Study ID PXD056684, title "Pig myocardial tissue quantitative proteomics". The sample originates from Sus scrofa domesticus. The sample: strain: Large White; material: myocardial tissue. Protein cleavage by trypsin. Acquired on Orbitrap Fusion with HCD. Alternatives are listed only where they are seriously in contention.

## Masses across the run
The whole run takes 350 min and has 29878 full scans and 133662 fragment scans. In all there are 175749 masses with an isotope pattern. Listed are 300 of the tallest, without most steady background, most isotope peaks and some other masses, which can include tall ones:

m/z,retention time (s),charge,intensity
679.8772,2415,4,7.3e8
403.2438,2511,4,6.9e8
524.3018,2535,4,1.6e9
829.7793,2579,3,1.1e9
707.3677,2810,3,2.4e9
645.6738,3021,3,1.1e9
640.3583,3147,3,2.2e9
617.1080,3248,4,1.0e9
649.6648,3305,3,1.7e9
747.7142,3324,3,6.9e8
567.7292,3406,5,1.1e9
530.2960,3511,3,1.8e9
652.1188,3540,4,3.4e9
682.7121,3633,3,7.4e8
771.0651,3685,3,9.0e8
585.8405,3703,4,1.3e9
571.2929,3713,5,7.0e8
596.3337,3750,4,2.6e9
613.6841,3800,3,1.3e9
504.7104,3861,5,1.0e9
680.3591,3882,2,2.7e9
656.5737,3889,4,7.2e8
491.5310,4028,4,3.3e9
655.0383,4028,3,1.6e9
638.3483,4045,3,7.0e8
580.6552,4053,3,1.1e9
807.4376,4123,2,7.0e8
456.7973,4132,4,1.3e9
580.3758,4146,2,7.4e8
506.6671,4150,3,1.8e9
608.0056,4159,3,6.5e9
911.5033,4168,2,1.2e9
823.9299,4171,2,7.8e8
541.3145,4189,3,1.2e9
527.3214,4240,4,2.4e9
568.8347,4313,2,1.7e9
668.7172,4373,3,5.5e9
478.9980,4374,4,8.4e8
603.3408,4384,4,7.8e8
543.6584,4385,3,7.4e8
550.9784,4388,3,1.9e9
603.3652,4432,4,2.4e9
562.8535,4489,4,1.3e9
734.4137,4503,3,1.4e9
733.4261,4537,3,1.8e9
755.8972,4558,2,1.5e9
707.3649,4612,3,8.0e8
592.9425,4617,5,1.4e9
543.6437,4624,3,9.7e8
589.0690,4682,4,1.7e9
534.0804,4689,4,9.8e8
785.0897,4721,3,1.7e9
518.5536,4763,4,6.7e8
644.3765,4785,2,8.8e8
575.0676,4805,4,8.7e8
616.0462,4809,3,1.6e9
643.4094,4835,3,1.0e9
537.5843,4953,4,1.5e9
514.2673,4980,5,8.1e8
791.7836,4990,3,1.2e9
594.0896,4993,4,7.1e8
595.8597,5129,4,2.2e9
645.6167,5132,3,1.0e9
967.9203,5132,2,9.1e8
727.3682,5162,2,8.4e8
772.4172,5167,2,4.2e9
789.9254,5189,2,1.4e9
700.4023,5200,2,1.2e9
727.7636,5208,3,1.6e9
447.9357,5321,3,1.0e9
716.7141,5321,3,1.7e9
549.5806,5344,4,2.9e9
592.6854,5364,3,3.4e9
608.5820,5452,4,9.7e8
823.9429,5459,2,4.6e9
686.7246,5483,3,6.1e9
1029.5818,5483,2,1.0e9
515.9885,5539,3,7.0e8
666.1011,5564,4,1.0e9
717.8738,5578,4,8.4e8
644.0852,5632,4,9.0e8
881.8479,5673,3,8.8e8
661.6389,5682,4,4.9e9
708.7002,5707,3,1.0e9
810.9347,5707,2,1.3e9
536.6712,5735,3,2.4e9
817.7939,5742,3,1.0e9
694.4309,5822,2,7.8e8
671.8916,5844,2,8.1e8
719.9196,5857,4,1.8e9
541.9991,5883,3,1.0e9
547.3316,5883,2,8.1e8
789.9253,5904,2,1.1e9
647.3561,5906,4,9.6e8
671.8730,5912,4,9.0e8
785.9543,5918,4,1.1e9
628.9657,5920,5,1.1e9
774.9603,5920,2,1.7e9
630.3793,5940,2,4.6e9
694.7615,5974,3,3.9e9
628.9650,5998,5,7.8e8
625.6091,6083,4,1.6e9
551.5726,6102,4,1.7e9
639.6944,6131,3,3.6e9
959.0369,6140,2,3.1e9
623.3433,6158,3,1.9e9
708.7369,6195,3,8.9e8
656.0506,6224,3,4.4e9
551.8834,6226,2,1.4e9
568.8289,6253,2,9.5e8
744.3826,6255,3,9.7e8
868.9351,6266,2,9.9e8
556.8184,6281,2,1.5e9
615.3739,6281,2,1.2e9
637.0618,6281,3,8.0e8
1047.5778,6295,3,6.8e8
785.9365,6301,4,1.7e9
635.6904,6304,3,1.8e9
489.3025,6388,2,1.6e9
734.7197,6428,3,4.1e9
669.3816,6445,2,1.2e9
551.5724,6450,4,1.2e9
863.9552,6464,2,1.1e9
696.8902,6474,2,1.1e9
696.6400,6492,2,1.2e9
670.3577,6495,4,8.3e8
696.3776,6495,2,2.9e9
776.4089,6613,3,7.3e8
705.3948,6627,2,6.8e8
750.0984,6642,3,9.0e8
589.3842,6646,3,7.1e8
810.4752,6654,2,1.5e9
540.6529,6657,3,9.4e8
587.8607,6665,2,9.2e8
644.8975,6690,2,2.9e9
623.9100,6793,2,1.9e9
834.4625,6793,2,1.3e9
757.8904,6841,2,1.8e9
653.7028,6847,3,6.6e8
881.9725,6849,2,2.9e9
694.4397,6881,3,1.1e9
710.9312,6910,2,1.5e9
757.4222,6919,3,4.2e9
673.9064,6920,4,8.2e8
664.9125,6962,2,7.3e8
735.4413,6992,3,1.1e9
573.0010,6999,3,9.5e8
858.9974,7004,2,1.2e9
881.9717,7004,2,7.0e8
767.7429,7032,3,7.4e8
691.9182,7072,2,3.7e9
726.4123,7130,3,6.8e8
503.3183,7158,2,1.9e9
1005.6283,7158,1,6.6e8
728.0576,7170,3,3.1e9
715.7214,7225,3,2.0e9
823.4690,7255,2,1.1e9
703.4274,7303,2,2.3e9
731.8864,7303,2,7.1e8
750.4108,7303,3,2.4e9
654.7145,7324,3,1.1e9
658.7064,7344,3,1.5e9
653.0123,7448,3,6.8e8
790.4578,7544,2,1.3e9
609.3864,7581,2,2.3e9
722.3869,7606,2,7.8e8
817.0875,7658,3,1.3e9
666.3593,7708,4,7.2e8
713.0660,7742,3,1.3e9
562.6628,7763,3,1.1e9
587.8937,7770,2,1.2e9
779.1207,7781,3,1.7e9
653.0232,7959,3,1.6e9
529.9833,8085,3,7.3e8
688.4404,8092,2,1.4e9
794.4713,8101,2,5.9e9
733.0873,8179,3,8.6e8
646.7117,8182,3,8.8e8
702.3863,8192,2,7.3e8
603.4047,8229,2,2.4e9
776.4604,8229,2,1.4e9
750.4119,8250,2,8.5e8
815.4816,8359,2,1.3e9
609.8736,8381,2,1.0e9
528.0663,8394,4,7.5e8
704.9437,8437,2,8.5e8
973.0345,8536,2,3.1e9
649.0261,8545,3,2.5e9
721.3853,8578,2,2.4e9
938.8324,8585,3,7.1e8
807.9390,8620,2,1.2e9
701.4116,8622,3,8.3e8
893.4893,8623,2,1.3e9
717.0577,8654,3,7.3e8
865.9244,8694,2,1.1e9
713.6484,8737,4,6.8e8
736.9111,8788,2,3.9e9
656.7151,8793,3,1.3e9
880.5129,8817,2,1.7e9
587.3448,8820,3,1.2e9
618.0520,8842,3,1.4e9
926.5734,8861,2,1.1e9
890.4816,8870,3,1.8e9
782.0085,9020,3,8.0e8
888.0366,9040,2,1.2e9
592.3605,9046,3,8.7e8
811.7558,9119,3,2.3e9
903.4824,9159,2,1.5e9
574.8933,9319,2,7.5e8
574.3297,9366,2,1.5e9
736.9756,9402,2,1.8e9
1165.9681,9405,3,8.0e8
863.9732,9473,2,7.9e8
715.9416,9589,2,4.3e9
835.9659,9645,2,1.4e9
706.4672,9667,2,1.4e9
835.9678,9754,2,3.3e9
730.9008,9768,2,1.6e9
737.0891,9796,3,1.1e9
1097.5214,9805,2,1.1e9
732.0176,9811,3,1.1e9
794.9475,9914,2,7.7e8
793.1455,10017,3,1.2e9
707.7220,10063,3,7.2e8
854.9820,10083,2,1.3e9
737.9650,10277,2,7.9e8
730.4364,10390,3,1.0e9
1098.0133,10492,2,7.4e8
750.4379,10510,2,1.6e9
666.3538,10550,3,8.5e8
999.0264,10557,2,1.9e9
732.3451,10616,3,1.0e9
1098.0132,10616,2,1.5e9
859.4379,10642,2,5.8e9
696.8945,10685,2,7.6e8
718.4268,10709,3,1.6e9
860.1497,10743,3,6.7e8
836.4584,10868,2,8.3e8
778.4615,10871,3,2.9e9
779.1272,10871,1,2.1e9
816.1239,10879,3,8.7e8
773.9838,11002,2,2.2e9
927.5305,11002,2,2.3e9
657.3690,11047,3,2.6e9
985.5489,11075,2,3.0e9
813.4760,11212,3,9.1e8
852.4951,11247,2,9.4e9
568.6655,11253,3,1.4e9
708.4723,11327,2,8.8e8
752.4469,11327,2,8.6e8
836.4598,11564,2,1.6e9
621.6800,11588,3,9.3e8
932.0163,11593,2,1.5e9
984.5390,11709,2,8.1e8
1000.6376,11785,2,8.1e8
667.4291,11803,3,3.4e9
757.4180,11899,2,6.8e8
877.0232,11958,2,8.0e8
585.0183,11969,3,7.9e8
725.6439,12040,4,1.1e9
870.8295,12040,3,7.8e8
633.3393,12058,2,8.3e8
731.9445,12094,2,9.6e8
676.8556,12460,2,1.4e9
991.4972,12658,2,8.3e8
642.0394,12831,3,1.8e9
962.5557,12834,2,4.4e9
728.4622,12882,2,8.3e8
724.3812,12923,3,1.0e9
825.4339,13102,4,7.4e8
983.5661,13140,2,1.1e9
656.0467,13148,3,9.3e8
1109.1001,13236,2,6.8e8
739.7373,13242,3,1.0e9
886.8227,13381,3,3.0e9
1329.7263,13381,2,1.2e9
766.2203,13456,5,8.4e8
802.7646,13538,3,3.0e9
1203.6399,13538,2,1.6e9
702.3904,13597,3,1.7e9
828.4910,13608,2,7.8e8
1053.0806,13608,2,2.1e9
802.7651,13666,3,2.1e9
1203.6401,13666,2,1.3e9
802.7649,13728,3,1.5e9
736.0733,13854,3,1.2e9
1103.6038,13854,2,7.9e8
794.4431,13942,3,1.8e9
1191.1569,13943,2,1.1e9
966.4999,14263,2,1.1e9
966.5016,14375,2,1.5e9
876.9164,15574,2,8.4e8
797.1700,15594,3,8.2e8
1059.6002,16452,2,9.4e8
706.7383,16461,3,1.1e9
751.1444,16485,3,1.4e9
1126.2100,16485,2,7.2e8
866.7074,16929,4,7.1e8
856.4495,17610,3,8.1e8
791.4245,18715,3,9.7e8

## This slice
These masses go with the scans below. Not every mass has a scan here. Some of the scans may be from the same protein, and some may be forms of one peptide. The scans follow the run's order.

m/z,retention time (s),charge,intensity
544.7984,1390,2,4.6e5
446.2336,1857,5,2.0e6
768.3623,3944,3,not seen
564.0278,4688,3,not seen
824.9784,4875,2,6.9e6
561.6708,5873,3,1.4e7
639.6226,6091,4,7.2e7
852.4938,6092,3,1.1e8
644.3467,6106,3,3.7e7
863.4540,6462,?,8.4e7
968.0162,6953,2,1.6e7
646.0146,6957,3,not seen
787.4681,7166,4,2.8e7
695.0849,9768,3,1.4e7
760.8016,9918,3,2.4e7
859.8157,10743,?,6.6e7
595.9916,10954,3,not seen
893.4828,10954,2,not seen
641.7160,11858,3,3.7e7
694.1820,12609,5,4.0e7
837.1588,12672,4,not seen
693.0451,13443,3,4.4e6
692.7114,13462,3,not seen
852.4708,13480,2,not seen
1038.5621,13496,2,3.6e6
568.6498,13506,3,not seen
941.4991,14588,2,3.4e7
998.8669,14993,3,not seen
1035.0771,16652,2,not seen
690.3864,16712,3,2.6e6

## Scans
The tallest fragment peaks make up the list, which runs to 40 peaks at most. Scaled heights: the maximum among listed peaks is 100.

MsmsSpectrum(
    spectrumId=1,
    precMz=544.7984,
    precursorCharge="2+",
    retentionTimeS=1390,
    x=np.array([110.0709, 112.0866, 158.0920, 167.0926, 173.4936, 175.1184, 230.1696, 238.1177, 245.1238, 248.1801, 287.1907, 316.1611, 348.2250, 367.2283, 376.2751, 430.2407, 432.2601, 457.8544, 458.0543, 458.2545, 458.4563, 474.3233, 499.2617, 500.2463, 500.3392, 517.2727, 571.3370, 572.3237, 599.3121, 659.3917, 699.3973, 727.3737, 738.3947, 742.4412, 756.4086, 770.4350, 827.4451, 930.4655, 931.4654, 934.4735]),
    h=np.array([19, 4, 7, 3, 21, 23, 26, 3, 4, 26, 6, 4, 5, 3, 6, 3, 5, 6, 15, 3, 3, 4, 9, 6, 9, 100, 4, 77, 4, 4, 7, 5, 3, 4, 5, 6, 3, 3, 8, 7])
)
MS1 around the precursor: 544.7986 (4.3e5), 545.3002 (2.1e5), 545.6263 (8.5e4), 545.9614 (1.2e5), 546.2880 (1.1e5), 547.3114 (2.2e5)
Sequence: [+229.1629]-GLGDPSASR
Chance of being right: 0.99
From: Sorbin and SH3 domain containing 2 (A0A8D1EKN5)
Annotation: 517.27 is y5, 572.32 is b4, 230.17 is cleaved tag, 175.12 is y1, 499.26 is y5-H2O, 158.09 is y1-NH3, 500.25 is y5-NH3, 287.19 is b1, 756.41 is b6, 245.12 is y2-NH3, 316.16 is y3-NH3, 112.09 is R-NH3 immonium, 827.45 is b7, 738.39 is b6-H2O

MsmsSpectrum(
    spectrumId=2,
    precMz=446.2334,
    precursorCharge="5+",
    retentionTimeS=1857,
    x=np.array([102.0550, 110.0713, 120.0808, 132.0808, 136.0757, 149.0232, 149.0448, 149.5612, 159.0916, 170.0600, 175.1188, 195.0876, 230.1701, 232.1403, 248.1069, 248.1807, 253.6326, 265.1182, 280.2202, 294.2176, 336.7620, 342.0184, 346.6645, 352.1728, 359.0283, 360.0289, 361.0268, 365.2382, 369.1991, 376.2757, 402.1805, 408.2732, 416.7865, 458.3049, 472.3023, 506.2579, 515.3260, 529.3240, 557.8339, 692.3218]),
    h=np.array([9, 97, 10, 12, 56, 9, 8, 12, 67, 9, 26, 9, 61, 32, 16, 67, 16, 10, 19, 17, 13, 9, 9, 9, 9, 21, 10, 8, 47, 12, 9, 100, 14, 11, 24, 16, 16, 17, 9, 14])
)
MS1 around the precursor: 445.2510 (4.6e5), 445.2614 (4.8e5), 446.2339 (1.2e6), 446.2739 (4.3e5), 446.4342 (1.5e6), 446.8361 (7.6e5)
Sequence: [+229.1629]-K[+229.1629]IDQNWYEGEHHGR
Chance of being right: 0.99
From: Sorbin and SH3 domain containing 2 (A0A8D1EKN5)
Annotation: 408.27 is b3^2, 110.07 is H immonium, 159.09 is W immonium, 230.17 is cleaved tag, 136.08 is Y immonium, 369.20 is y3, 232.14 is y2, 175.12 is y1, 472.30 is b4^2, 529.32 is b5^2, 294.22 is b1^2, 253.63 is y4^2, 506.26 is y4, 692.32 is y6, 195.09 is int(HG), 102.06 is E immonium, 402.18 is y7-H2O^2, 346.66 is y6^2, 352.17 is y3-NH3

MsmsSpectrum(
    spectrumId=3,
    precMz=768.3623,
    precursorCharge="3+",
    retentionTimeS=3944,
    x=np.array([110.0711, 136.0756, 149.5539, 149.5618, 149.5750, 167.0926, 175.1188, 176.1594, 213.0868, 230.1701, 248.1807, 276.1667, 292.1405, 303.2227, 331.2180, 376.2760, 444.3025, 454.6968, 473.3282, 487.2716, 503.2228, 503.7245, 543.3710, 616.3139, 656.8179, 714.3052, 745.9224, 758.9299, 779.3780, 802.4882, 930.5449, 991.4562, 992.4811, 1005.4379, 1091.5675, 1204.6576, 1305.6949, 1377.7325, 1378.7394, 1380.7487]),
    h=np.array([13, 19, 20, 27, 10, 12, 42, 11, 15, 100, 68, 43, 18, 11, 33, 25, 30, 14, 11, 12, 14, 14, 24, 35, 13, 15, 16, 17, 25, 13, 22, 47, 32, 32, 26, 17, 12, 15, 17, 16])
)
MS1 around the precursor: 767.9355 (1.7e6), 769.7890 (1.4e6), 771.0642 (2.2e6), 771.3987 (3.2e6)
Sequence: [+229.1629]-GAEEYPDPPIPH[+57.0215]SYSSDR
Chance of being right: 0.40
From: Sorbin and SH3 domain containing 2 (A0A8D1EKN5), if the peptide is right
Annotation: 230.17 is cleaved tag, 991.46 is b7, 175.12 is y1, 616.31 is b4, 1005.44 is y8, 779.38 is b5, 136.08 is Y immonium, 714.31 is y6, 454.70 is y7^2, 503.72 is y8^2 iso1, 503.22 is y8^2, 656.82 is y11^2, 110.07 is H immonium, 487.27 is b3

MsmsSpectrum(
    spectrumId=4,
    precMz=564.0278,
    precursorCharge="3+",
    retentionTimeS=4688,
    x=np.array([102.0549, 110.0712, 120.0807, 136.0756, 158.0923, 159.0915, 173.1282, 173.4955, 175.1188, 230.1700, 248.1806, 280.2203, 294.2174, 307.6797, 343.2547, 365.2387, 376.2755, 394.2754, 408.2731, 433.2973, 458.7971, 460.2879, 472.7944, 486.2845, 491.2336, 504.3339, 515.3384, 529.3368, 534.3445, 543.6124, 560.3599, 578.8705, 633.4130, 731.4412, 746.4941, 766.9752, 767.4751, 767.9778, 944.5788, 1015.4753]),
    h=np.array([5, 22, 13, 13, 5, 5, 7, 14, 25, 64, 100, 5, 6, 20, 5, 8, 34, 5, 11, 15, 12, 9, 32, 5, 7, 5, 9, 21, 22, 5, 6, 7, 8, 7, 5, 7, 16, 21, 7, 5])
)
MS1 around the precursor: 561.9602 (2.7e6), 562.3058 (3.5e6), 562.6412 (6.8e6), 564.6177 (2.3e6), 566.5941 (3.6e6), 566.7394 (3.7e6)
Sequence: [+229.1629]-K[+229.1629]VEELVTGK[+229.1629]
Chance of being right: 0.99
From: Ankyrin repeat domain-containing protein 1 (ANKRD1, Q865U8)
Annotation: 230.17 is cleaved tag, 376.28 is y1, 472.79 is b4^2, 534.34 is y3, 529.34 is b5^2, 433.30 is y2, 408.27 is b3^2, 633.41 is y4, 365.24 is y5-NH3^2, 578.87 is b6^2, 944.58 is b4, 294.22 is b1^2, 746.49 is y5, 102.05 is E immonium

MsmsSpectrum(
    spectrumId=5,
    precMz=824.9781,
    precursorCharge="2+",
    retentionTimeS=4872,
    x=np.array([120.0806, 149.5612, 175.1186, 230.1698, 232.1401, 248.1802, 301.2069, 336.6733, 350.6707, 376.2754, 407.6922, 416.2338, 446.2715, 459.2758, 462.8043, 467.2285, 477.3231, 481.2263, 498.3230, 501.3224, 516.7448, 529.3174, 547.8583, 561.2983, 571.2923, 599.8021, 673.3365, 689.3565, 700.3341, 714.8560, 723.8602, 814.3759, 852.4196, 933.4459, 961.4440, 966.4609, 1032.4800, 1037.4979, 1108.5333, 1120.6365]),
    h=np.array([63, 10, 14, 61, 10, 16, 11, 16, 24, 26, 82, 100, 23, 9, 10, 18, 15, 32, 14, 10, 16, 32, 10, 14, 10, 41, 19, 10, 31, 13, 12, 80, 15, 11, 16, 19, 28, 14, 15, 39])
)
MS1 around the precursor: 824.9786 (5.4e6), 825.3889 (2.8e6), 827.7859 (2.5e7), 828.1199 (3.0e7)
Sequence: [+229.1629]-ADLPGSSTTLTK[+229.1629]
Chance of being right: 0.90
From: Sorbin and SH3 domain containing 2 (A0A8D1EKN5)
Annotation: 416.23 is b2, 230.17 is cleaved tag, 1120.64 is y9, 529.32 is b3, 376.28 is y1, 477.32 is y2, 301.21 is b1, 501.32 is a3

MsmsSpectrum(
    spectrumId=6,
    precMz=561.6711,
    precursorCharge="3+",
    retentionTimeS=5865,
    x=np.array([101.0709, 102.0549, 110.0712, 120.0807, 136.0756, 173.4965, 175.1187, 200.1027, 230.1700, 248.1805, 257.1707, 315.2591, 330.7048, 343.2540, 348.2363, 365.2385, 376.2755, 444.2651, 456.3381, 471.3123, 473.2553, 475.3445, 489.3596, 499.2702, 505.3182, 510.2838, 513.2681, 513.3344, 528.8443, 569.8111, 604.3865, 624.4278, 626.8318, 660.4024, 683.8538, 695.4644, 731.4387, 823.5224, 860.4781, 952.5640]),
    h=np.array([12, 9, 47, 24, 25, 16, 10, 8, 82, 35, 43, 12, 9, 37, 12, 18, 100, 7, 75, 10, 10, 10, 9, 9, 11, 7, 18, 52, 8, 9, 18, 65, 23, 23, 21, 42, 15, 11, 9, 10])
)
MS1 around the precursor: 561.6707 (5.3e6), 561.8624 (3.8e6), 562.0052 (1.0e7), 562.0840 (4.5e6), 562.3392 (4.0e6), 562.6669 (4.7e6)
Sequence: [+229.1629]-IIPAAQEAFHK[+229.1629]
Chance of being right: 0.99
From: Haloacid dehalogenase-like hydrolase domain-containing 5 (HDHD5, A0A8D1LKV1)
Annotation: 376.28 is y1, 230.17 is cleaved tag, 456.34 is b2, 624.43 is b4, 513.33 is y2, 110.07 is H immonium, 257.17 is y2^2, 695.46 is b5, 343.25 is b1, 120.08 is F immonium, 660.40 is y3, 731.44 is y4, 101.07 is Q immonium, 315.26 is a1, 823.52 is b6, 952.56 is b7, 102.05 is E immonium, 860.48 is y5, 330.70 is y3^2, 200.10 is int(AQ)

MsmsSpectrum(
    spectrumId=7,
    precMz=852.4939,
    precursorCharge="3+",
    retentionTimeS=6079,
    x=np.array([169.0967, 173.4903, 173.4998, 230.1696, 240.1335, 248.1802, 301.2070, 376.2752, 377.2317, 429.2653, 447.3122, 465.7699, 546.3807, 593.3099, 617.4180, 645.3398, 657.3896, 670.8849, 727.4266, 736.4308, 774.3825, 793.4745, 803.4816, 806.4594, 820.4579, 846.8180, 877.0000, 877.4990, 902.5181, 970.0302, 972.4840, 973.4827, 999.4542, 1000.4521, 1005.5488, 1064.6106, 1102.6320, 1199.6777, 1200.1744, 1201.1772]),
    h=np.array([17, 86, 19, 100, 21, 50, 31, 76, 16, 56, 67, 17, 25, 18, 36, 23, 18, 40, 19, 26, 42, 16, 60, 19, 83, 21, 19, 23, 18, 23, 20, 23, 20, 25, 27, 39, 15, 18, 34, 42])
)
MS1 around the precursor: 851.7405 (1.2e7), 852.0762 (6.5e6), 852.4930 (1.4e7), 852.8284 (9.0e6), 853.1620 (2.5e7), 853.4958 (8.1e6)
Sequence: [+229.1629]-AQPARPPPPAQLGEIGEAVAK[+229.1629]
Chance of being right: 0.99
From: Sorbin and SH3 domain containing 2 (A0A8D1EKN5)
Annotation: 230.17 is cleaved tag, 820.46 is b14^2, 376.28 is y1, 447.31 is y2, 803.48 is y6, 429.27 is b2, 670.88 is b11^2, 617.42 is y4, 301.21 is b1, 1005.55 is b18^2, 736.43 is b5-NH3, 546.38 is y3, 877.50 is b15^2 iso1, 970.03 is b17^2, 846.82 is parent-NH3^3, 877.00 is b15^2, 727.43 is b12^2, 169.10 is int(PA), 465.77 is b7-NH3^2, 377.23 is b5^2, 1102.63 is y9

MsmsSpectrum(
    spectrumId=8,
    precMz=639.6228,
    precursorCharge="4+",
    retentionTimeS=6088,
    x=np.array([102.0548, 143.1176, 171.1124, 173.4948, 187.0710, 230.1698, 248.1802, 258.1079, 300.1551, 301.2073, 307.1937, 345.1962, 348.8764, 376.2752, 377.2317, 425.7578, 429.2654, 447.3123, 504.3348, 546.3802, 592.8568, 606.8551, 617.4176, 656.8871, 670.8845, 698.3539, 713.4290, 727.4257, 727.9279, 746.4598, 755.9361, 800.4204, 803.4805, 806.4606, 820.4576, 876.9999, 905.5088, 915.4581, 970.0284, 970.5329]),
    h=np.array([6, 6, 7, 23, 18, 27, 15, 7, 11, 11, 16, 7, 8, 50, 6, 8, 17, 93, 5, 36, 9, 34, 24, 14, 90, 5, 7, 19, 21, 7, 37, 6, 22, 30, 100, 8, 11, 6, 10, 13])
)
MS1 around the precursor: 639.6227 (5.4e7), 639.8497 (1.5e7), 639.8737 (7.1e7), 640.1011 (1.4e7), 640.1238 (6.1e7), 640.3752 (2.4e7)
The same neutral mass as scan 7, at another charge and at about the same time. The peaks in common include scan 7's b14^2, b15^2, b17^2, y1, y2, y3, y4 and y6.
Sequence: [+229.1629]-AQPARPPPPAQLGEIGEAVAK[+229.1629]
Chance of being right: 0.99
From: Sorbin and SH3 domain containing 2 (A0A8D1EKN5)
Annotation: 820.46 is b14^2, 447.31 is y2, 670.88 is b11^2, 376.28 is y1, 755.94 is b13^2, 546.38 is y3, 606.86 is b10^2, 230.17 is cleaved tag, 617.42 is y4, 803.48 is y6, 727.93 is b12^2 iso1, 727.43 is b12^2, 187.07 is int(GE), 429.27 is b2, 970.53 is b17^2 iso1, 301.21 is b1, 300.16 is int(LGE), 905.51 is b16^2, 970.03 is b17^2, 877.00 is b15^2, 425.76 is b6^2, 258.11 is int(GEA), 171.11 is int(LG), 746.46 is y5, 143.12 is int(LG-CO), 377.23 is b5^2, 102.05 is E immonium

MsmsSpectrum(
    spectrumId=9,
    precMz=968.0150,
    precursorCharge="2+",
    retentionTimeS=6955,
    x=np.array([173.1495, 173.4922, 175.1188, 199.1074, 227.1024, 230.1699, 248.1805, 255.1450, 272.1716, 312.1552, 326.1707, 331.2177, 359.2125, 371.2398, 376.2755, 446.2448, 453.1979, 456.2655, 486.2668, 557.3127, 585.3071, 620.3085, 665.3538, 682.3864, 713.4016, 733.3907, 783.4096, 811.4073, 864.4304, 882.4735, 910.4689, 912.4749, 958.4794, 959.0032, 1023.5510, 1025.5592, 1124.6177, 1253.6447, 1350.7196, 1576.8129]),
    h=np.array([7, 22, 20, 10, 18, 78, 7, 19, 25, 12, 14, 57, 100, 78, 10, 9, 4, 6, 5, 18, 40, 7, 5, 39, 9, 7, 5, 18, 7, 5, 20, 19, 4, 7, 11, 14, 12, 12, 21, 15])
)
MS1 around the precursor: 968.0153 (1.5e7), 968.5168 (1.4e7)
Sequence: [+229.1629]-EPEPEVITEPVDVPR
Chance of being right: 0.99
From: Ankyrin repeat domain-containing protein 1 (ANKRD1, Q865U8)
Annotation: 359.21 is b1, 371.24 is y3, 230.17 is cleaved tag, 331.22 is a1, 585.31 is b3, 682.39 is y6, 272.17 is y2, 175.12 is y1, 910.47 is b6, 255.15 is y2-NH3, 912.47 is y8, 227.10 is int(PE), 557.31 is a3, 811.41 is b5, 1576.81 is y14, 1025.56 is y9, 326.17 is int(PEV), 312.16 is int(PVD), 1253.64 is b9, 1023.55 is b7, 199.11 is int(PE-CO), 959.00 is parent-H2O^2, 456.27 is b2, 783.41 is a5, 486.27 is y4, 882.47 is a6, 665.35 is y6-NH3, 453.20 is int(PEPE)
Probable second peptide in the scan: [+229.1629]-TDSSLMLEDYSSK[+229.1629] [z=2] - 376.28 is y1, 446.24 is b2, 620.31 is b4, 713.40 is y4, 733.39 is b5, 864.43 is b6

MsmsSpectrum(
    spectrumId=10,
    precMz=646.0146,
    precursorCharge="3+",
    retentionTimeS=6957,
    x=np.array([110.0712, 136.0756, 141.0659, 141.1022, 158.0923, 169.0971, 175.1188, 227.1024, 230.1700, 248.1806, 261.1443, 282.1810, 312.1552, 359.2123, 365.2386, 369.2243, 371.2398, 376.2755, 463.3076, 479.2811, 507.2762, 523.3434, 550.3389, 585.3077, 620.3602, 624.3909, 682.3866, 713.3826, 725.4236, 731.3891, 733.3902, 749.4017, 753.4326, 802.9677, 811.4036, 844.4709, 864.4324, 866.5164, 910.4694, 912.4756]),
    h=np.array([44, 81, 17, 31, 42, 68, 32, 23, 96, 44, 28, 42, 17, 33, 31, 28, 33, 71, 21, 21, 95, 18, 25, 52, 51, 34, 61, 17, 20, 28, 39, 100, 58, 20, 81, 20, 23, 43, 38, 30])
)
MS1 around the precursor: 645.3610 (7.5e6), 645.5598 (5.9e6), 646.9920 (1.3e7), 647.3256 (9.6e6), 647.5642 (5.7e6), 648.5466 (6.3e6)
Sequence: [+229.1629]-EPEPEVITEPVDVPR via the M+1 peak
Chance of being right: 0.99
From: Ankyrin repeat domain-containing protein 1 (ANKRD1, Q865U8)
Annotation: 230.17 is cleaved tag, 811.40 is b5, 682.39 is y6, 585.31 is b3, 158.09 is y1-NH3, 910.47 is b6, 371.24 is y3, 359.21 is b1, 175.12 is y1, 912.48 is y8, 731.39 is y13-H2O^2, 312.16 is int(PVD)

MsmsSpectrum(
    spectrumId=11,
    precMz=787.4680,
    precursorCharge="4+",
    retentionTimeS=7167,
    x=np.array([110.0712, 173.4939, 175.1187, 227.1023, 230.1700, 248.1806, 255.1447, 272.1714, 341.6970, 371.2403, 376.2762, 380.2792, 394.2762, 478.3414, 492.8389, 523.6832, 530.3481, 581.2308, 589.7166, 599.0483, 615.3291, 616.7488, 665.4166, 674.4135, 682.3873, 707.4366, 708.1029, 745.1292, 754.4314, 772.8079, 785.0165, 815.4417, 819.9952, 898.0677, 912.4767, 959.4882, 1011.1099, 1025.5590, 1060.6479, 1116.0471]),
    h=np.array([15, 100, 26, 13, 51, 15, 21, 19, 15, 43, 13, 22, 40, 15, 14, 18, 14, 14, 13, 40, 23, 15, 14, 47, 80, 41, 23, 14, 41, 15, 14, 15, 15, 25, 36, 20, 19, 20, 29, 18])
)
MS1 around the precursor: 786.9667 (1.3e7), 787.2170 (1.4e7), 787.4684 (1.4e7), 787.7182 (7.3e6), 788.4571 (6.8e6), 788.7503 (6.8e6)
Sequence: [+229.1629]-TK[+229.1629]VPVVK[+229.1629]EPEPEVITEPVDVPR via the M+2 peak
Chance of being right: 0.99
From: Ankyrin repeat domain-containing protein 1 (ANKRD1, Q865U8)
Annotation: 682.39 is y6, 230.17 is cleaved tag, 674.41 is b12^3, 371.24 is y3, 754.43 is y18^3, 707.44 is b13^3, 599.05 is b10^3, 394.28 is b3^2, 912.48 is y8, 1060.65 is b13^2, 175.12 is y1, 898.07 is b10^2, 255.14 is y2-NH3, 1025.56 is y9, 1011.11 is b12^2, 272.17 is y2, 523.68 is b8^3, 341.70 is y6^2, 785.02 is b8^2, 745.13 is b14^3, 227.10 is int(EP)

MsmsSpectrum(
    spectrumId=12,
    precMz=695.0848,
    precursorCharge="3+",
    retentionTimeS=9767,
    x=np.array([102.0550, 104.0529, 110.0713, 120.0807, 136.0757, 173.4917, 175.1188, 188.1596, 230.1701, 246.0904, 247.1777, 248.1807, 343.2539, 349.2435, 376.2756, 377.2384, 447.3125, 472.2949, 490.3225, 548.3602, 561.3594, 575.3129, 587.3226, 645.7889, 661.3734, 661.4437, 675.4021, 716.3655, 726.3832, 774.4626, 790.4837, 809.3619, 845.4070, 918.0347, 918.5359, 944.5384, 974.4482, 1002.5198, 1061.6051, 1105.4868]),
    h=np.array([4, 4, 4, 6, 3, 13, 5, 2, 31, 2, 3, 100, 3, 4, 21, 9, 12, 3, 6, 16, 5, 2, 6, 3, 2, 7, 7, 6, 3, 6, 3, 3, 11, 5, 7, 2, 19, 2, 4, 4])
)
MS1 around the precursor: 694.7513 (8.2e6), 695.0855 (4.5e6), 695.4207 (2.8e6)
Sequence: no confident match
Seems to contain ions of: [+229.1629]-LEDEEEMNAELTAK[+229.1629] [z=3] - 376.28 is y1, 447.31 is y2, 472.29 is b2, 548.36 is y3, 587.32 is b3, 661.44 is y4, 716.37 is b4, 790.48 is y5, 845.41 is b5, 974.45 is b6, 1105.49 is b7

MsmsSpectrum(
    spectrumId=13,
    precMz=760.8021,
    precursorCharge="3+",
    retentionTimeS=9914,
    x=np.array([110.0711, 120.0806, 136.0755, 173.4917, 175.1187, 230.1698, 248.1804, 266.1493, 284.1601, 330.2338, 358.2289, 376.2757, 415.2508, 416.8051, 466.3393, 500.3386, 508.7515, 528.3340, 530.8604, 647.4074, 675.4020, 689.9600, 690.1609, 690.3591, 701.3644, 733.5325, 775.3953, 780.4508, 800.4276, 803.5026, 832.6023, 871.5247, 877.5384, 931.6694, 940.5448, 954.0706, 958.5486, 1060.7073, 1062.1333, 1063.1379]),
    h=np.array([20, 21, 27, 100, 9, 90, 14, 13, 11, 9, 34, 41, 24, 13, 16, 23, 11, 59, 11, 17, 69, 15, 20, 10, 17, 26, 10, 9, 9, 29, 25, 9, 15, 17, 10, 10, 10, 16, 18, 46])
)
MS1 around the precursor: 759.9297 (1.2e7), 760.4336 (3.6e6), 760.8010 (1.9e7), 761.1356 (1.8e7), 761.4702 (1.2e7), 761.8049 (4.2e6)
Sequence: [+229.1629]-QGIFPVSYVEVVK[+229.1629]K[+229.1629]
Chance of being right: 0.99
From: Sorbin and SH3 domain containing 2 (A0A8D1EKN5)
Annotation: 230.17 is cleaved tag, 675.40 is b4, 528.33 is b3, 376.28 is y1, 358.23 is b1, 803.50 is y10^2, 136.08 is Y immonium, 733.53 is y2, 832.60 is y3, 415.25 is b2, 500.34 is a3, 120.08 is F immonium, 931.67 is y4, 647.41 is a4, 466.34 is y4^2, 1060.71 is y5, 416.81 is y3^2, 266.15 is int(PVS-H2O), 530.86 is y5^2, 284.16 is int(PVS), 940.54 is b7-H2O, 958.55 is b7, 871.52 is b6, 330.23 is a1

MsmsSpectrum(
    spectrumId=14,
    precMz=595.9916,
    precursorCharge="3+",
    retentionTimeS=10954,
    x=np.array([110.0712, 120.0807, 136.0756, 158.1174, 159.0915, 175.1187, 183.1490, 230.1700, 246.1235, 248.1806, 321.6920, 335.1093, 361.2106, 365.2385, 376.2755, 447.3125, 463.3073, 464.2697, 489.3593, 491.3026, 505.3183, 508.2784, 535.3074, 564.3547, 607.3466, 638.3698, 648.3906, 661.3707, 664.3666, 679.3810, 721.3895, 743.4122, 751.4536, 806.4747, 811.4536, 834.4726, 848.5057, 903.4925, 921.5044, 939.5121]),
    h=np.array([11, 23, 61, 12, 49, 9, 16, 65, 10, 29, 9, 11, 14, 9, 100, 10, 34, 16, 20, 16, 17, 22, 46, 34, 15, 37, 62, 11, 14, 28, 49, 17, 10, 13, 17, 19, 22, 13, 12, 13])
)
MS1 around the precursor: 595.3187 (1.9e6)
Sequence: [+229.1629]-MFVGGLSWDTSK[+229.1629]
Chance of being right: 0.99
From: Heterogeneous nuclear ribonucleoprotein A/B (A0A8D0PR12)
Annotation: 376.28 is y1, 230.17 is cleaved tag, 721.39 is b5, 159.09 is W immonium, 463.31 is y2, 564.35 is y3, 679.38 is y4, 120.08 is F immonium, 508.28 is b2, 834.47 is b6, 607.35 is b3, 664.37 is b4, 361.21 is b1, 806.47 is a6, 903.49 is b7-H2O, 921.50 is b7, 661.37 is y4-H2O

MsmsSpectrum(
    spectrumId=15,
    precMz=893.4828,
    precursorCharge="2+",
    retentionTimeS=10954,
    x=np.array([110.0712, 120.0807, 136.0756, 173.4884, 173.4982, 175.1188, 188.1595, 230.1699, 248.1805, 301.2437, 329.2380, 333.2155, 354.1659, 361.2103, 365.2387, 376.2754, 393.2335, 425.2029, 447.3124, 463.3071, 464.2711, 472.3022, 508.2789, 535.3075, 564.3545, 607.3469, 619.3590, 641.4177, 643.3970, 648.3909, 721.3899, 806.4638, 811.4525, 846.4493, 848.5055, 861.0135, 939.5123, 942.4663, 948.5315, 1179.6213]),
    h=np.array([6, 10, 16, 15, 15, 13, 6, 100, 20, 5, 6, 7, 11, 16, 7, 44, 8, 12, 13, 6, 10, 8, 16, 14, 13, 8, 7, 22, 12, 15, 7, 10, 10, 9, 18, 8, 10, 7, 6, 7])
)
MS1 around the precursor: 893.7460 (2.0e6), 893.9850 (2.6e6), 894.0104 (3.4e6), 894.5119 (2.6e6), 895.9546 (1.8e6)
Same neutral mass as scan 14, at another charge and at about the same time. The peaks in common include scan 14's b1, b2, b3, b5, y1, y2 and y3.
Sequence: [+229.1629]-MFVGGLSWDTSK[+229.1629]
Chance of being right: 0.99
From: Heterogeneous nuclear ribonucleoprotein A/B (A0A8D0PR12)
Annotation: 230.17 is cleaved tag, 376.28 is y1, 508.28 is b2, 361.21 is b1, 564.35 is y3, 120.08 is F immonium, 607.35 is b3, 721.39 is b5, 1179.62 is y9, 333.22 is a1, 463.31 is y2
Probable second peptide in the scan: [+229.1629]-YAALYQPLFDK[+229.1629] [z=2] - 464.27 is b2, 535.31 is b3, 648.39 is b4, 811.45 is b5, 848.51 is y5, 939.51 is b6

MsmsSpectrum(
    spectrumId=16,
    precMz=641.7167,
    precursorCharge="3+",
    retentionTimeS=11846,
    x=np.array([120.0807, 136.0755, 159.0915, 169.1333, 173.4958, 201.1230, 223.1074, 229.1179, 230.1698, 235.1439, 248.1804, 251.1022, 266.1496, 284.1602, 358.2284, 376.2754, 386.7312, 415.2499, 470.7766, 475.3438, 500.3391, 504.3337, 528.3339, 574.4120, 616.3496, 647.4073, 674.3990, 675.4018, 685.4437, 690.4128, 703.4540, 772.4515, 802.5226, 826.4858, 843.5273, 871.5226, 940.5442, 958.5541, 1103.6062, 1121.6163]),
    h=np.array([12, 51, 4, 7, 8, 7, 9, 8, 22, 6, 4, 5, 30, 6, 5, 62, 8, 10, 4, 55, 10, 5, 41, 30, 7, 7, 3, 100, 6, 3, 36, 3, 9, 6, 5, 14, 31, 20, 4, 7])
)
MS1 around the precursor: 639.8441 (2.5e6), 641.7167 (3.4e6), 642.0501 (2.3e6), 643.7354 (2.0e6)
Against scan 13, the neutral mass is about 357.26 Da lighter. The peaks in common include scan 13's b1, b2, b3, b4, b6, b7 and y1. Moved by the same mass: that scan's y3 to 475.34 (y2 here), y4 to 574.41 (y3 here), y5 to 703.45 (y4 here).
Sequence: [+229.1629]-QGIFPVSYVEVVK[+229.1629]
Chance of being right: 0.99
From: Sorbin and SH3 domain containing 2 (A0A8D1EKN5)
Annotation: 675.40 is b4, 376.28 is y1, 475.34 is y2, 136.08 is Y immonium, 528.33 is b3, 703.45 is y4, 940.54 is b7-H2O, 574.41 is y3, 266.15 is int(PVS-H2O), 230.17 is cleaved tag, 958.55 is b7, 871.52 is b6, 120.08 is F immonium, 500.34 is a3, 415.25 is b2, 223.11 is int(SY-CO), 802.52 is y5, 229.12 is int(VE), 201.12 is int(VE-CO), 647.41 is a4, 1121.62 is b8, 284.16 is int(PVS), 685.44 is y4-H2O, 843.53 is a6, 358.23 is b1, 251.10 is int(SY), 1103.61 is b8-H2O, 772.45 is b5

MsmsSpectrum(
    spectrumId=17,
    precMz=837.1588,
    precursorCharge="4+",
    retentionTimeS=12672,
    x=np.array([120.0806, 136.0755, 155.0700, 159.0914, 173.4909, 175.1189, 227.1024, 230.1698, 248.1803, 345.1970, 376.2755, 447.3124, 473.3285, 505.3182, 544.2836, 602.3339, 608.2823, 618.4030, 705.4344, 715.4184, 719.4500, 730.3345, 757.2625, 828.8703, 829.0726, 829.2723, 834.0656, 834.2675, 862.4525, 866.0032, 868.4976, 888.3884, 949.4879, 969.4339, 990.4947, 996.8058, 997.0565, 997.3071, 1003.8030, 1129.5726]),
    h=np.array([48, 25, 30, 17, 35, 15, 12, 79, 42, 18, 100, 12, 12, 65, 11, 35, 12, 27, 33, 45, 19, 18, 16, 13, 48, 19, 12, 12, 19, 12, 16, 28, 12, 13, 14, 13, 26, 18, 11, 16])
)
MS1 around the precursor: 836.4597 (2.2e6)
Sequence: [+229.1629]-N[+0.9840]GGGDAGEFLPEDFRDGEYEAAVTLEK[+229.1629]
Chance of being right: 0.60
From: Ankyrin repeat domain-containing protein 1 (ANKRD1, Q865U8), if the peptide is right
Annotation: 376.28 is y1, 230.17 is cleaved tag, 505.32 is y2, 120.08 is F immonium, 888.39 is b8, 618.40 is y3, 136.08 is Y immonium, 719.45 is y4, 345.20 is b1

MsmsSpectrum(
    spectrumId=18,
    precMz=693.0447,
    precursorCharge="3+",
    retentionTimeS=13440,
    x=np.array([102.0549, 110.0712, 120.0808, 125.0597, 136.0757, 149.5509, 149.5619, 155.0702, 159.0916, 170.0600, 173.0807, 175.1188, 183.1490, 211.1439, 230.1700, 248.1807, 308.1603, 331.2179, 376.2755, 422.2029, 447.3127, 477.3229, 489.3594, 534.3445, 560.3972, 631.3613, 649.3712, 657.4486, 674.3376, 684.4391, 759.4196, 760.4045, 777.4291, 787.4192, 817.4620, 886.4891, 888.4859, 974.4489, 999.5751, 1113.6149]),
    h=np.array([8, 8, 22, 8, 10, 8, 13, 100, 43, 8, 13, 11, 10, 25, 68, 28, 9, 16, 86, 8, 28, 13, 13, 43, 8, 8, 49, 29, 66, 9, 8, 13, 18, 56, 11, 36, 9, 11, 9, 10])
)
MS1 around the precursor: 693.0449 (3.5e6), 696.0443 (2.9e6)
Sequence: [+229.1629]-TPMDLVLNWQN[+0.9840]GTK[+229.1629] via the M+1 peak
Chance of being right: 0.90
From: Ankyrin repeat domain-containing protein 1 (ANKRD1, Q865U8)
Annotation: 376.28 is y1, 230.17 is cleaved tag, 674.34 is b4, 787.42 is b5, 649.37 is y4, 159.09 is W immonium, 534.34 is y3, 886.49 is b6, 777.43 is y5, 331.22 is b1, 760.40 is y5-NH3, 477.32 is y2, 1113.61 is b8, 999.58 is b7, 631.36 is y4-H2O

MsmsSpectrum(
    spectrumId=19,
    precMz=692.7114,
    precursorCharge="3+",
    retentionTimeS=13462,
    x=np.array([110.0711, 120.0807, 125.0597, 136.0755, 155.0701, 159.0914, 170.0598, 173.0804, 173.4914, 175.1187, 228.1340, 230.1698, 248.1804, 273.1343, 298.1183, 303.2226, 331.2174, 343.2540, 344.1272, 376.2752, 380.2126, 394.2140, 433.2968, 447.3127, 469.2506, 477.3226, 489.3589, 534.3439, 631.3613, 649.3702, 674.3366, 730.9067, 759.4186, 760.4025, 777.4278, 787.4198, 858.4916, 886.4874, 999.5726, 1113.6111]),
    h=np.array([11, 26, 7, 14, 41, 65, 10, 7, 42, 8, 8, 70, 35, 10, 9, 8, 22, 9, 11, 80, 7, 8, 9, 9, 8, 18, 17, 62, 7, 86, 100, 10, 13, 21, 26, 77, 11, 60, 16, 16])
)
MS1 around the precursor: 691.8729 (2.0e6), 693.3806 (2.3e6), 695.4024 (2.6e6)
Sequence: [+229.1629]-TPMDLVLNWQN[+0.9840]GTK[+229.1629]
Chance of being right: 0.99
From: Ankyrin repeat domain-containing protein 1 (ANKRD1, Q865U8)
Annotation: 674.34 is b4, 649.37 is y4, 376.28 is y1, 787.42 is b5, 230.17 is cleaved tag, 159.09 is W immonium, 534.34 is y3, 886.49 is b6, 777.43 is y5, 331.22 is b1, 760.40 is y5-NH3, 477.32 is y2, 999.57 is b7, 1113.61 is b8, 344.13 is int(PMD), 858.49 is a6, 303.22 is a1, 228.13 is int(LN), 380.21 is y5-H2O^2, 631.36 is y4-H2O

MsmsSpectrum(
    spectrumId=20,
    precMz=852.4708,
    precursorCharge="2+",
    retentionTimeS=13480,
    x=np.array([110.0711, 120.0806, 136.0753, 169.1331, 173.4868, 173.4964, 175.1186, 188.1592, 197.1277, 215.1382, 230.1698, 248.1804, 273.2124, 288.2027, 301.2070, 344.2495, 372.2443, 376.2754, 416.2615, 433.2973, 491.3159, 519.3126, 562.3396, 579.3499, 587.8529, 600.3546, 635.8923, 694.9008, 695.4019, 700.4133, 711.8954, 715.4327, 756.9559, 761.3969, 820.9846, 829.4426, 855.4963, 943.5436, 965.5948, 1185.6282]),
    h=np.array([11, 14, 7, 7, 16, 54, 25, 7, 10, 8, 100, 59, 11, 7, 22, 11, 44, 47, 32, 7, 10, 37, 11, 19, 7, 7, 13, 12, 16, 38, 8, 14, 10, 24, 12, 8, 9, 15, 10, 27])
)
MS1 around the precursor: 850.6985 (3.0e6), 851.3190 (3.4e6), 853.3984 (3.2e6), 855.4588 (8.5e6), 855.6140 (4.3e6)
Sequence: [+229.1629]-AAFPVLDMVDLQR
Chance of being right: 0.99
From: Haloacid dehalogenase-like hydrolase domain-containing 5 (HDHD5, A0A8D1LKV1)
Annotation: 230.17 is cleaved tag, 372.24 is b2, 519.31 is b3, 416.26 is y3, 1185.63 is y10, 175.12 is y1, 761.40 is y6, 301.21 is b1, 943.54 is b7, 120.08 is F immonium, 715.43 is b5, 344.25 is a2, 273.21 is a1, 491.32 is a3

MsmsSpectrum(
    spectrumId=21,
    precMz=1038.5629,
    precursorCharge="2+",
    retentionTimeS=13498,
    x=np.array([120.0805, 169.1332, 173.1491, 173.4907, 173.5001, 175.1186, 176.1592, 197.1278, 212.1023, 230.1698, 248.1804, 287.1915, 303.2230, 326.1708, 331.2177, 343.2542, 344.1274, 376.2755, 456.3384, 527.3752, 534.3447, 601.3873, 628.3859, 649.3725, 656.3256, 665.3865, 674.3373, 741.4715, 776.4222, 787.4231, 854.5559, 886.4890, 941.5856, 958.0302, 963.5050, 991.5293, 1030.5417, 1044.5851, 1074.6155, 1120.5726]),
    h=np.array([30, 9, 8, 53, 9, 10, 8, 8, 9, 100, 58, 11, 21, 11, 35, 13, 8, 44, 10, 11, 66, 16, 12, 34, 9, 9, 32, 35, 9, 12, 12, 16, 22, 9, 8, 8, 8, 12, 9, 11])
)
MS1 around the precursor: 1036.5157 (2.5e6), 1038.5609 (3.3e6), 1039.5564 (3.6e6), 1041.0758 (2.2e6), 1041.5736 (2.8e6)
Same neutral mass as scan 19, at another charge. The peaks in common include that scan's b1, b4, b5, b6, y1, y3 and y4.
Sequence: [+229.1629]-TPMDLVLNWQN[+0.9840]GTK[+229.1629]
Chance of being right: 0.99
From: Ankyrin repeat domain-containing protein 1 (ANKRD1, Q865U8)
Annotation: 230.17 is cleaved tag, 534.34 is y3, 376.28 is y1, 331.22 is b1, 649.37 is y4, 674.34 is b4, 303.22 is a1, 886.49 is b6, 787.42 is b5, 656.33 is b4-H2O, 344.13 is int(PMD), 963.51 is y6

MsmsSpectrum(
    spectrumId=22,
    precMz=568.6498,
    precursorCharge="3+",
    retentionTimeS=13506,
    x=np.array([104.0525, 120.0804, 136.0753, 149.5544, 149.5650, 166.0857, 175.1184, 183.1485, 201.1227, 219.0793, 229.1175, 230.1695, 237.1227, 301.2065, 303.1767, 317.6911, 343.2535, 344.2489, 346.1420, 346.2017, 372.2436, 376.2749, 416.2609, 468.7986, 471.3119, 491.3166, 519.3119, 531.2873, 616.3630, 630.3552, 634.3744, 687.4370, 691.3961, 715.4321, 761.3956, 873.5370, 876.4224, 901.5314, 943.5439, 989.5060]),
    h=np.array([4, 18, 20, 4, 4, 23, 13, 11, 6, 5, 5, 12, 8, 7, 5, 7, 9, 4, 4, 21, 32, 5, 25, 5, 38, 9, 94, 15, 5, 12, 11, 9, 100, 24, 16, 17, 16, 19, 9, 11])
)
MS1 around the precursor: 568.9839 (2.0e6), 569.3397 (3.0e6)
Same neutral mass as scan 20, at another charge and at about the same time. Shared peaks include that scan's b1, b2, b3, b5, b7, y1, y3 and y6.
Sequence: [+229.1629]-AAFPVLDMVDLQR
Chance of being right: 0.99
From: Haloacid dehalogenase-like hydrolase domain-containing 5 (HDHD5, A0A8D1LKV1)
Annotation: 519.31 is b3, 372.24 is b2, 416.26 is y3, 715.43 is b5, 120.08 is F immonium, 761.40 is y6, 876.42 is y7, 531.29 is y4, 175.12 is y1, 630.36 is y5, 230.17 is cleaved tag, 989.51 is y8, 491.32 is a3, 943.54 is b7, 687.44 is a5, 301.21 is b1, 201.12 is int(LD-CO), 303.18 is y2, 616.36 is b4, 229.12 is int(LD), 346.14 is int(DMV), 104.05 is M immonium, 344.25 is a2

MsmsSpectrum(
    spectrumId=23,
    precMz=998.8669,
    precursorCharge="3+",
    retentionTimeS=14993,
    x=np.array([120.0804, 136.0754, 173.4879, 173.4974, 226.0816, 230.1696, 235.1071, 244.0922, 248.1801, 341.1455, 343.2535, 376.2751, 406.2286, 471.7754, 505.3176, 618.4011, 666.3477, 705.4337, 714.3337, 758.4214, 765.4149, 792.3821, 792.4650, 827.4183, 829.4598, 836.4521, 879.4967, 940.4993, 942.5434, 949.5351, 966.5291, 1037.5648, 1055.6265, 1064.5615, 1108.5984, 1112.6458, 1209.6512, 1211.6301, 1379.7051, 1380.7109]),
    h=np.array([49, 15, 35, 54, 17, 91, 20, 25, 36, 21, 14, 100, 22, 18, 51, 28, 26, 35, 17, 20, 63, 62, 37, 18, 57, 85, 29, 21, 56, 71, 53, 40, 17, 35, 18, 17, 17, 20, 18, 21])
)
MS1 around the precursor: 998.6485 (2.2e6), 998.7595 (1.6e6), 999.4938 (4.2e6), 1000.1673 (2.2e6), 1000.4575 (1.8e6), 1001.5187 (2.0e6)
Sequence: [+229.1629]-AQELSALLGFQVEPDQVILSHSPMR
Chance of being right: 0.90
From: Haloacid dehalogenase-like hydrolase domain-containing 5 (HDHD5, A0A8D1LKV1)
Annotation: 230.17 is cleaved tag, 829.46 is b6, 942.54 is b7, 120.08 is F immonium, 341.15 is int(PDQ), 1380.71 is y12 iso1, 940.50 is y8, 758.42 is b5, 827.42 is y7, 1379.71 is y12, 1055.63 is b8, 714.33 is y6, 1112.65 is b9

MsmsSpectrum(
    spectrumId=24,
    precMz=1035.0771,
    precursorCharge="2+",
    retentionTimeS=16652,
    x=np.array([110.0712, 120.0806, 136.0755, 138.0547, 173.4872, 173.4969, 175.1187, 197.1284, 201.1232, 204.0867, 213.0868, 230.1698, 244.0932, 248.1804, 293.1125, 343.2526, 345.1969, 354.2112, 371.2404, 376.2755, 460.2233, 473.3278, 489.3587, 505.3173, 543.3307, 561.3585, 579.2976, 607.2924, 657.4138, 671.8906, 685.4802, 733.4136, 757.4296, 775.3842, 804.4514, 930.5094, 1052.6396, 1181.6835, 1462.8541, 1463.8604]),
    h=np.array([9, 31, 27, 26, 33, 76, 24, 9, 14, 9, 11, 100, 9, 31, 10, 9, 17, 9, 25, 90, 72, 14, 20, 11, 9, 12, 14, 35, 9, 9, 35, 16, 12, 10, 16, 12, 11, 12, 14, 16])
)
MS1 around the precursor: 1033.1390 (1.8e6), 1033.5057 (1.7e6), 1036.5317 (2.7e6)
Sequence: [+229.1629]-N[+0.9840]DFPAIEGVLLLGEPVR
Chance of being right: 0.99
From: Haloacid dehalogenase-like hydrolase domain-containing 5 (HDHD5, A0A8D1LKV1)
Annotation: 230.17 is cleaved tag, 460.22 is b2, 607.29 is b3, 120.08 is F immonium, 371.24 is y3, 175.12 is y1, 345.20 is b1, 1463.86 is y14 iso1, 1462.85 is y14, 579.30 is a3, 1181.68 is y11, 1052.64 is y10, 775.38 is b5, 354.21 is y3-NH3

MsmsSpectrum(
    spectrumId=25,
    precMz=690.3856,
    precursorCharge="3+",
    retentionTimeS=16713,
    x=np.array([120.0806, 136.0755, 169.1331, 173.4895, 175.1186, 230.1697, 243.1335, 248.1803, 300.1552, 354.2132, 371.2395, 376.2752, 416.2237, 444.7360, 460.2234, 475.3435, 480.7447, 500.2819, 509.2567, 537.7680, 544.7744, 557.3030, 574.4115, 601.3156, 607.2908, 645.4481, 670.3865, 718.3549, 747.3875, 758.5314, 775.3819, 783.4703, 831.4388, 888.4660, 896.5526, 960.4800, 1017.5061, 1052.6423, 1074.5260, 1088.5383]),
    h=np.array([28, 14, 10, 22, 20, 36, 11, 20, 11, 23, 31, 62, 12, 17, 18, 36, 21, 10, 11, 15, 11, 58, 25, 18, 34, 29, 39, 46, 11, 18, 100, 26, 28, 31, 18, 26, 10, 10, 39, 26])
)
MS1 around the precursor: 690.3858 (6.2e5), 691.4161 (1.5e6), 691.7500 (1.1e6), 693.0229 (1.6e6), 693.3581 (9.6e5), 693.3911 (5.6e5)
The same neutral mass as scan 24, in a different charge state. Shared peaks include scan 24's b2, b3, b5, y1, y3 and y10.
Sequence: [+229.1629]-N[+0.9840]DFPAIEGVLLLGEPVR
Chance of being right: 0.98
From: Haloacid dehalogenase-like hydrolase domain-containing 5 (HDHD5, A0A8D1LKV1)
Annotation: 775.38 is b5, 557.30 is y5, 1074.53 is b8, 670.39 is y6, 230.17 is cleaved tag, 607.29 is b3, 371.24 is y3, 888.47 is b6, 120.08 is F immonium, 783.47 is y7, 354.21 is y3-NH3, 175.12 is y1, 896.55 is y8, 460.22 is b2, 300.16 is int(IEG), 243.13 is int(IE), 747.39 is a5, 1017.51 is b7, 500.28 is y4, 1052.64 is y10

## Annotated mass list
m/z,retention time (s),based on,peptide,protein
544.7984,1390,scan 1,[+229.1629]-GLGDPSASR,Sorbin and SH3 domain containing 2 (A0A8D1EKN5)
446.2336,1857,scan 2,[+229.1629]-K[+229.1629]IDQNWYEGEHHGR,Sorbin and SH3 domain containing 2 (A0A8D1EKN5)
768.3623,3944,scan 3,[+229.1629]-GAEEYPDPPIPH[+57.0215]SYSSDR (only a guess),"Sorbin and SH3 domain containing 2 (A0A8D1EKN5), if the peptide is right"
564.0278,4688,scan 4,[+229.1629]-K[+229.1629]VEELVTGK[+229.1629],ANKRD1
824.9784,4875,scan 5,[+229.1629]-ADLPGSSTTLTK[+229.1629],Sorbin and SH3 domain containing 2 (A0A8D1EKN5)
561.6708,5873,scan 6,[+229.1629]-IIPAAQEAFHK[+229.1629],HDHD5
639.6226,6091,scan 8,[+229.1629]-AQPARPPPPAQLGEIGEAVAK[+229.1629],Sorbin and SH3 domain containing 2 (A0A8D1EKN5)
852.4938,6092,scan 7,[+229.1629]-AQPARPPPPAQLGEIGEAVAK[+229.1629],Sorbin and SH3 domain containing 2 (A0A8D1EKN5)
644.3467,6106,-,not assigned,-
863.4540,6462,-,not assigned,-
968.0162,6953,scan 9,[+229.1629]-EPEPEVITEPVDVPR,ANKRD1
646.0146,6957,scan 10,[+229.1629]-EPEPEVITEPVDVPR via the M+1 peak,ANKRD1
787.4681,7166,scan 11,[+229.1629]-TK[+229.1629]VPVVK[+229.1629]EPEPEVITEPVDVPR via the M+2 peak,ANKRD1
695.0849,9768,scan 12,not assigned,-
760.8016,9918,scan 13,[+229.1629]-QGIFPVSYVEVVK[+229.1629]K[+229.1629],Sorbin and SH3 domain containing 2 (A0A8D1EKN5)
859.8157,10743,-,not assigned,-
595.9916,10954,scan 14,[+229.1629]-MFVGGLSWDTSK[+229.1629],Heterogeneous nuclear ribonucleoprotein A/B (A0A8D0PR12)
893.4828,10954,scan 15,[+229.1629]-MFVGGLSWDTSK[+229.1629],Heterogeneous nuclear ribonucleoprotein A/B (A0A8D0PR12)
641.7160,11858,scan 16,[+229.1629]-QGIFPVSYVEVVK[+229.1629],Sorbin and SH3 domain containing 2 (A0A8D1EKN5)
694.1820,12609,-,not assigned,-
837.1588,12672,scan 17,[+229.1629]-N[+0.9840]GGGDAGEFLPEDFRDGEYEAAVTLEK[+229.1629] (uncertain),"ANKRD1, if the peptide is right"
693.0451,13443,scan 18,[+229.1629]-TPMDLVLNWQN[+0.9840]GTK[+229.1629] via the M+1 peak,ANKRD1
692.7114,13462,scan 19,[+229.1629]-TPMDLVLNWQN[+0.9840]GTK[+229.1629],ANKRD1
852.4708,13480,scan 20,[+229.1629]-AAFPVLDMVDLQR,HDHD5
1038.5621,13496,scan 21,[+229.1629]-TPMDLVLNWQN[+0.9840]GTK[+229.1629],ANKRD1
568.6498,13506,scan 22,[+229.1629]-AAFPVLDMVDLQR,HDHD5
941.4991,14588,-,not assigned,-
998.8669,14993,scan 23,[+229.1629]-AQELSALLGFQVEPDQVILSHSPMR,HDHD5
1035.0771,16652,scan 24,[+229.1629]-N[+0.9840]DFPAIEGVLLLGEPVR,HDHD5
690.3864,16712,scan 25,[+229.1629]-N[+0.9840]DFPAIEGVLLLGEPVR,HDHD5

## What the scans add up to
- Scans 1, 2, 5, 7, 8, 13 and 16: 6 peptides of Sorbin and SH3 domain containing 2 (A0A8D1EKN5). These scans cover residues 672-680, 686-697, 1289-1302, 1320-1340 and 1380-1393 of its 1432 residues. Scan 3 may belong here too.
- Scans 4, 9, 10, 11, 18, 19 and 21: 4 peptides of Ankyrin repeat domain-containing protein 1 (ANKRD1, Q865U8). These scans cover residues 5-13, 102-123 and 287-300 of its 319 residues. Scan 17 may belong here too.
- Scans 6, 20, 22, 23, 24 and 25: 4 peptides of Haloacid dehalogenase-like hydrolase domain-containing 5 (HDHD5, A0A8D1LKV1). These scans cover residues 62-72, 99-123, 161-173 and 183-199 of its 420 residues.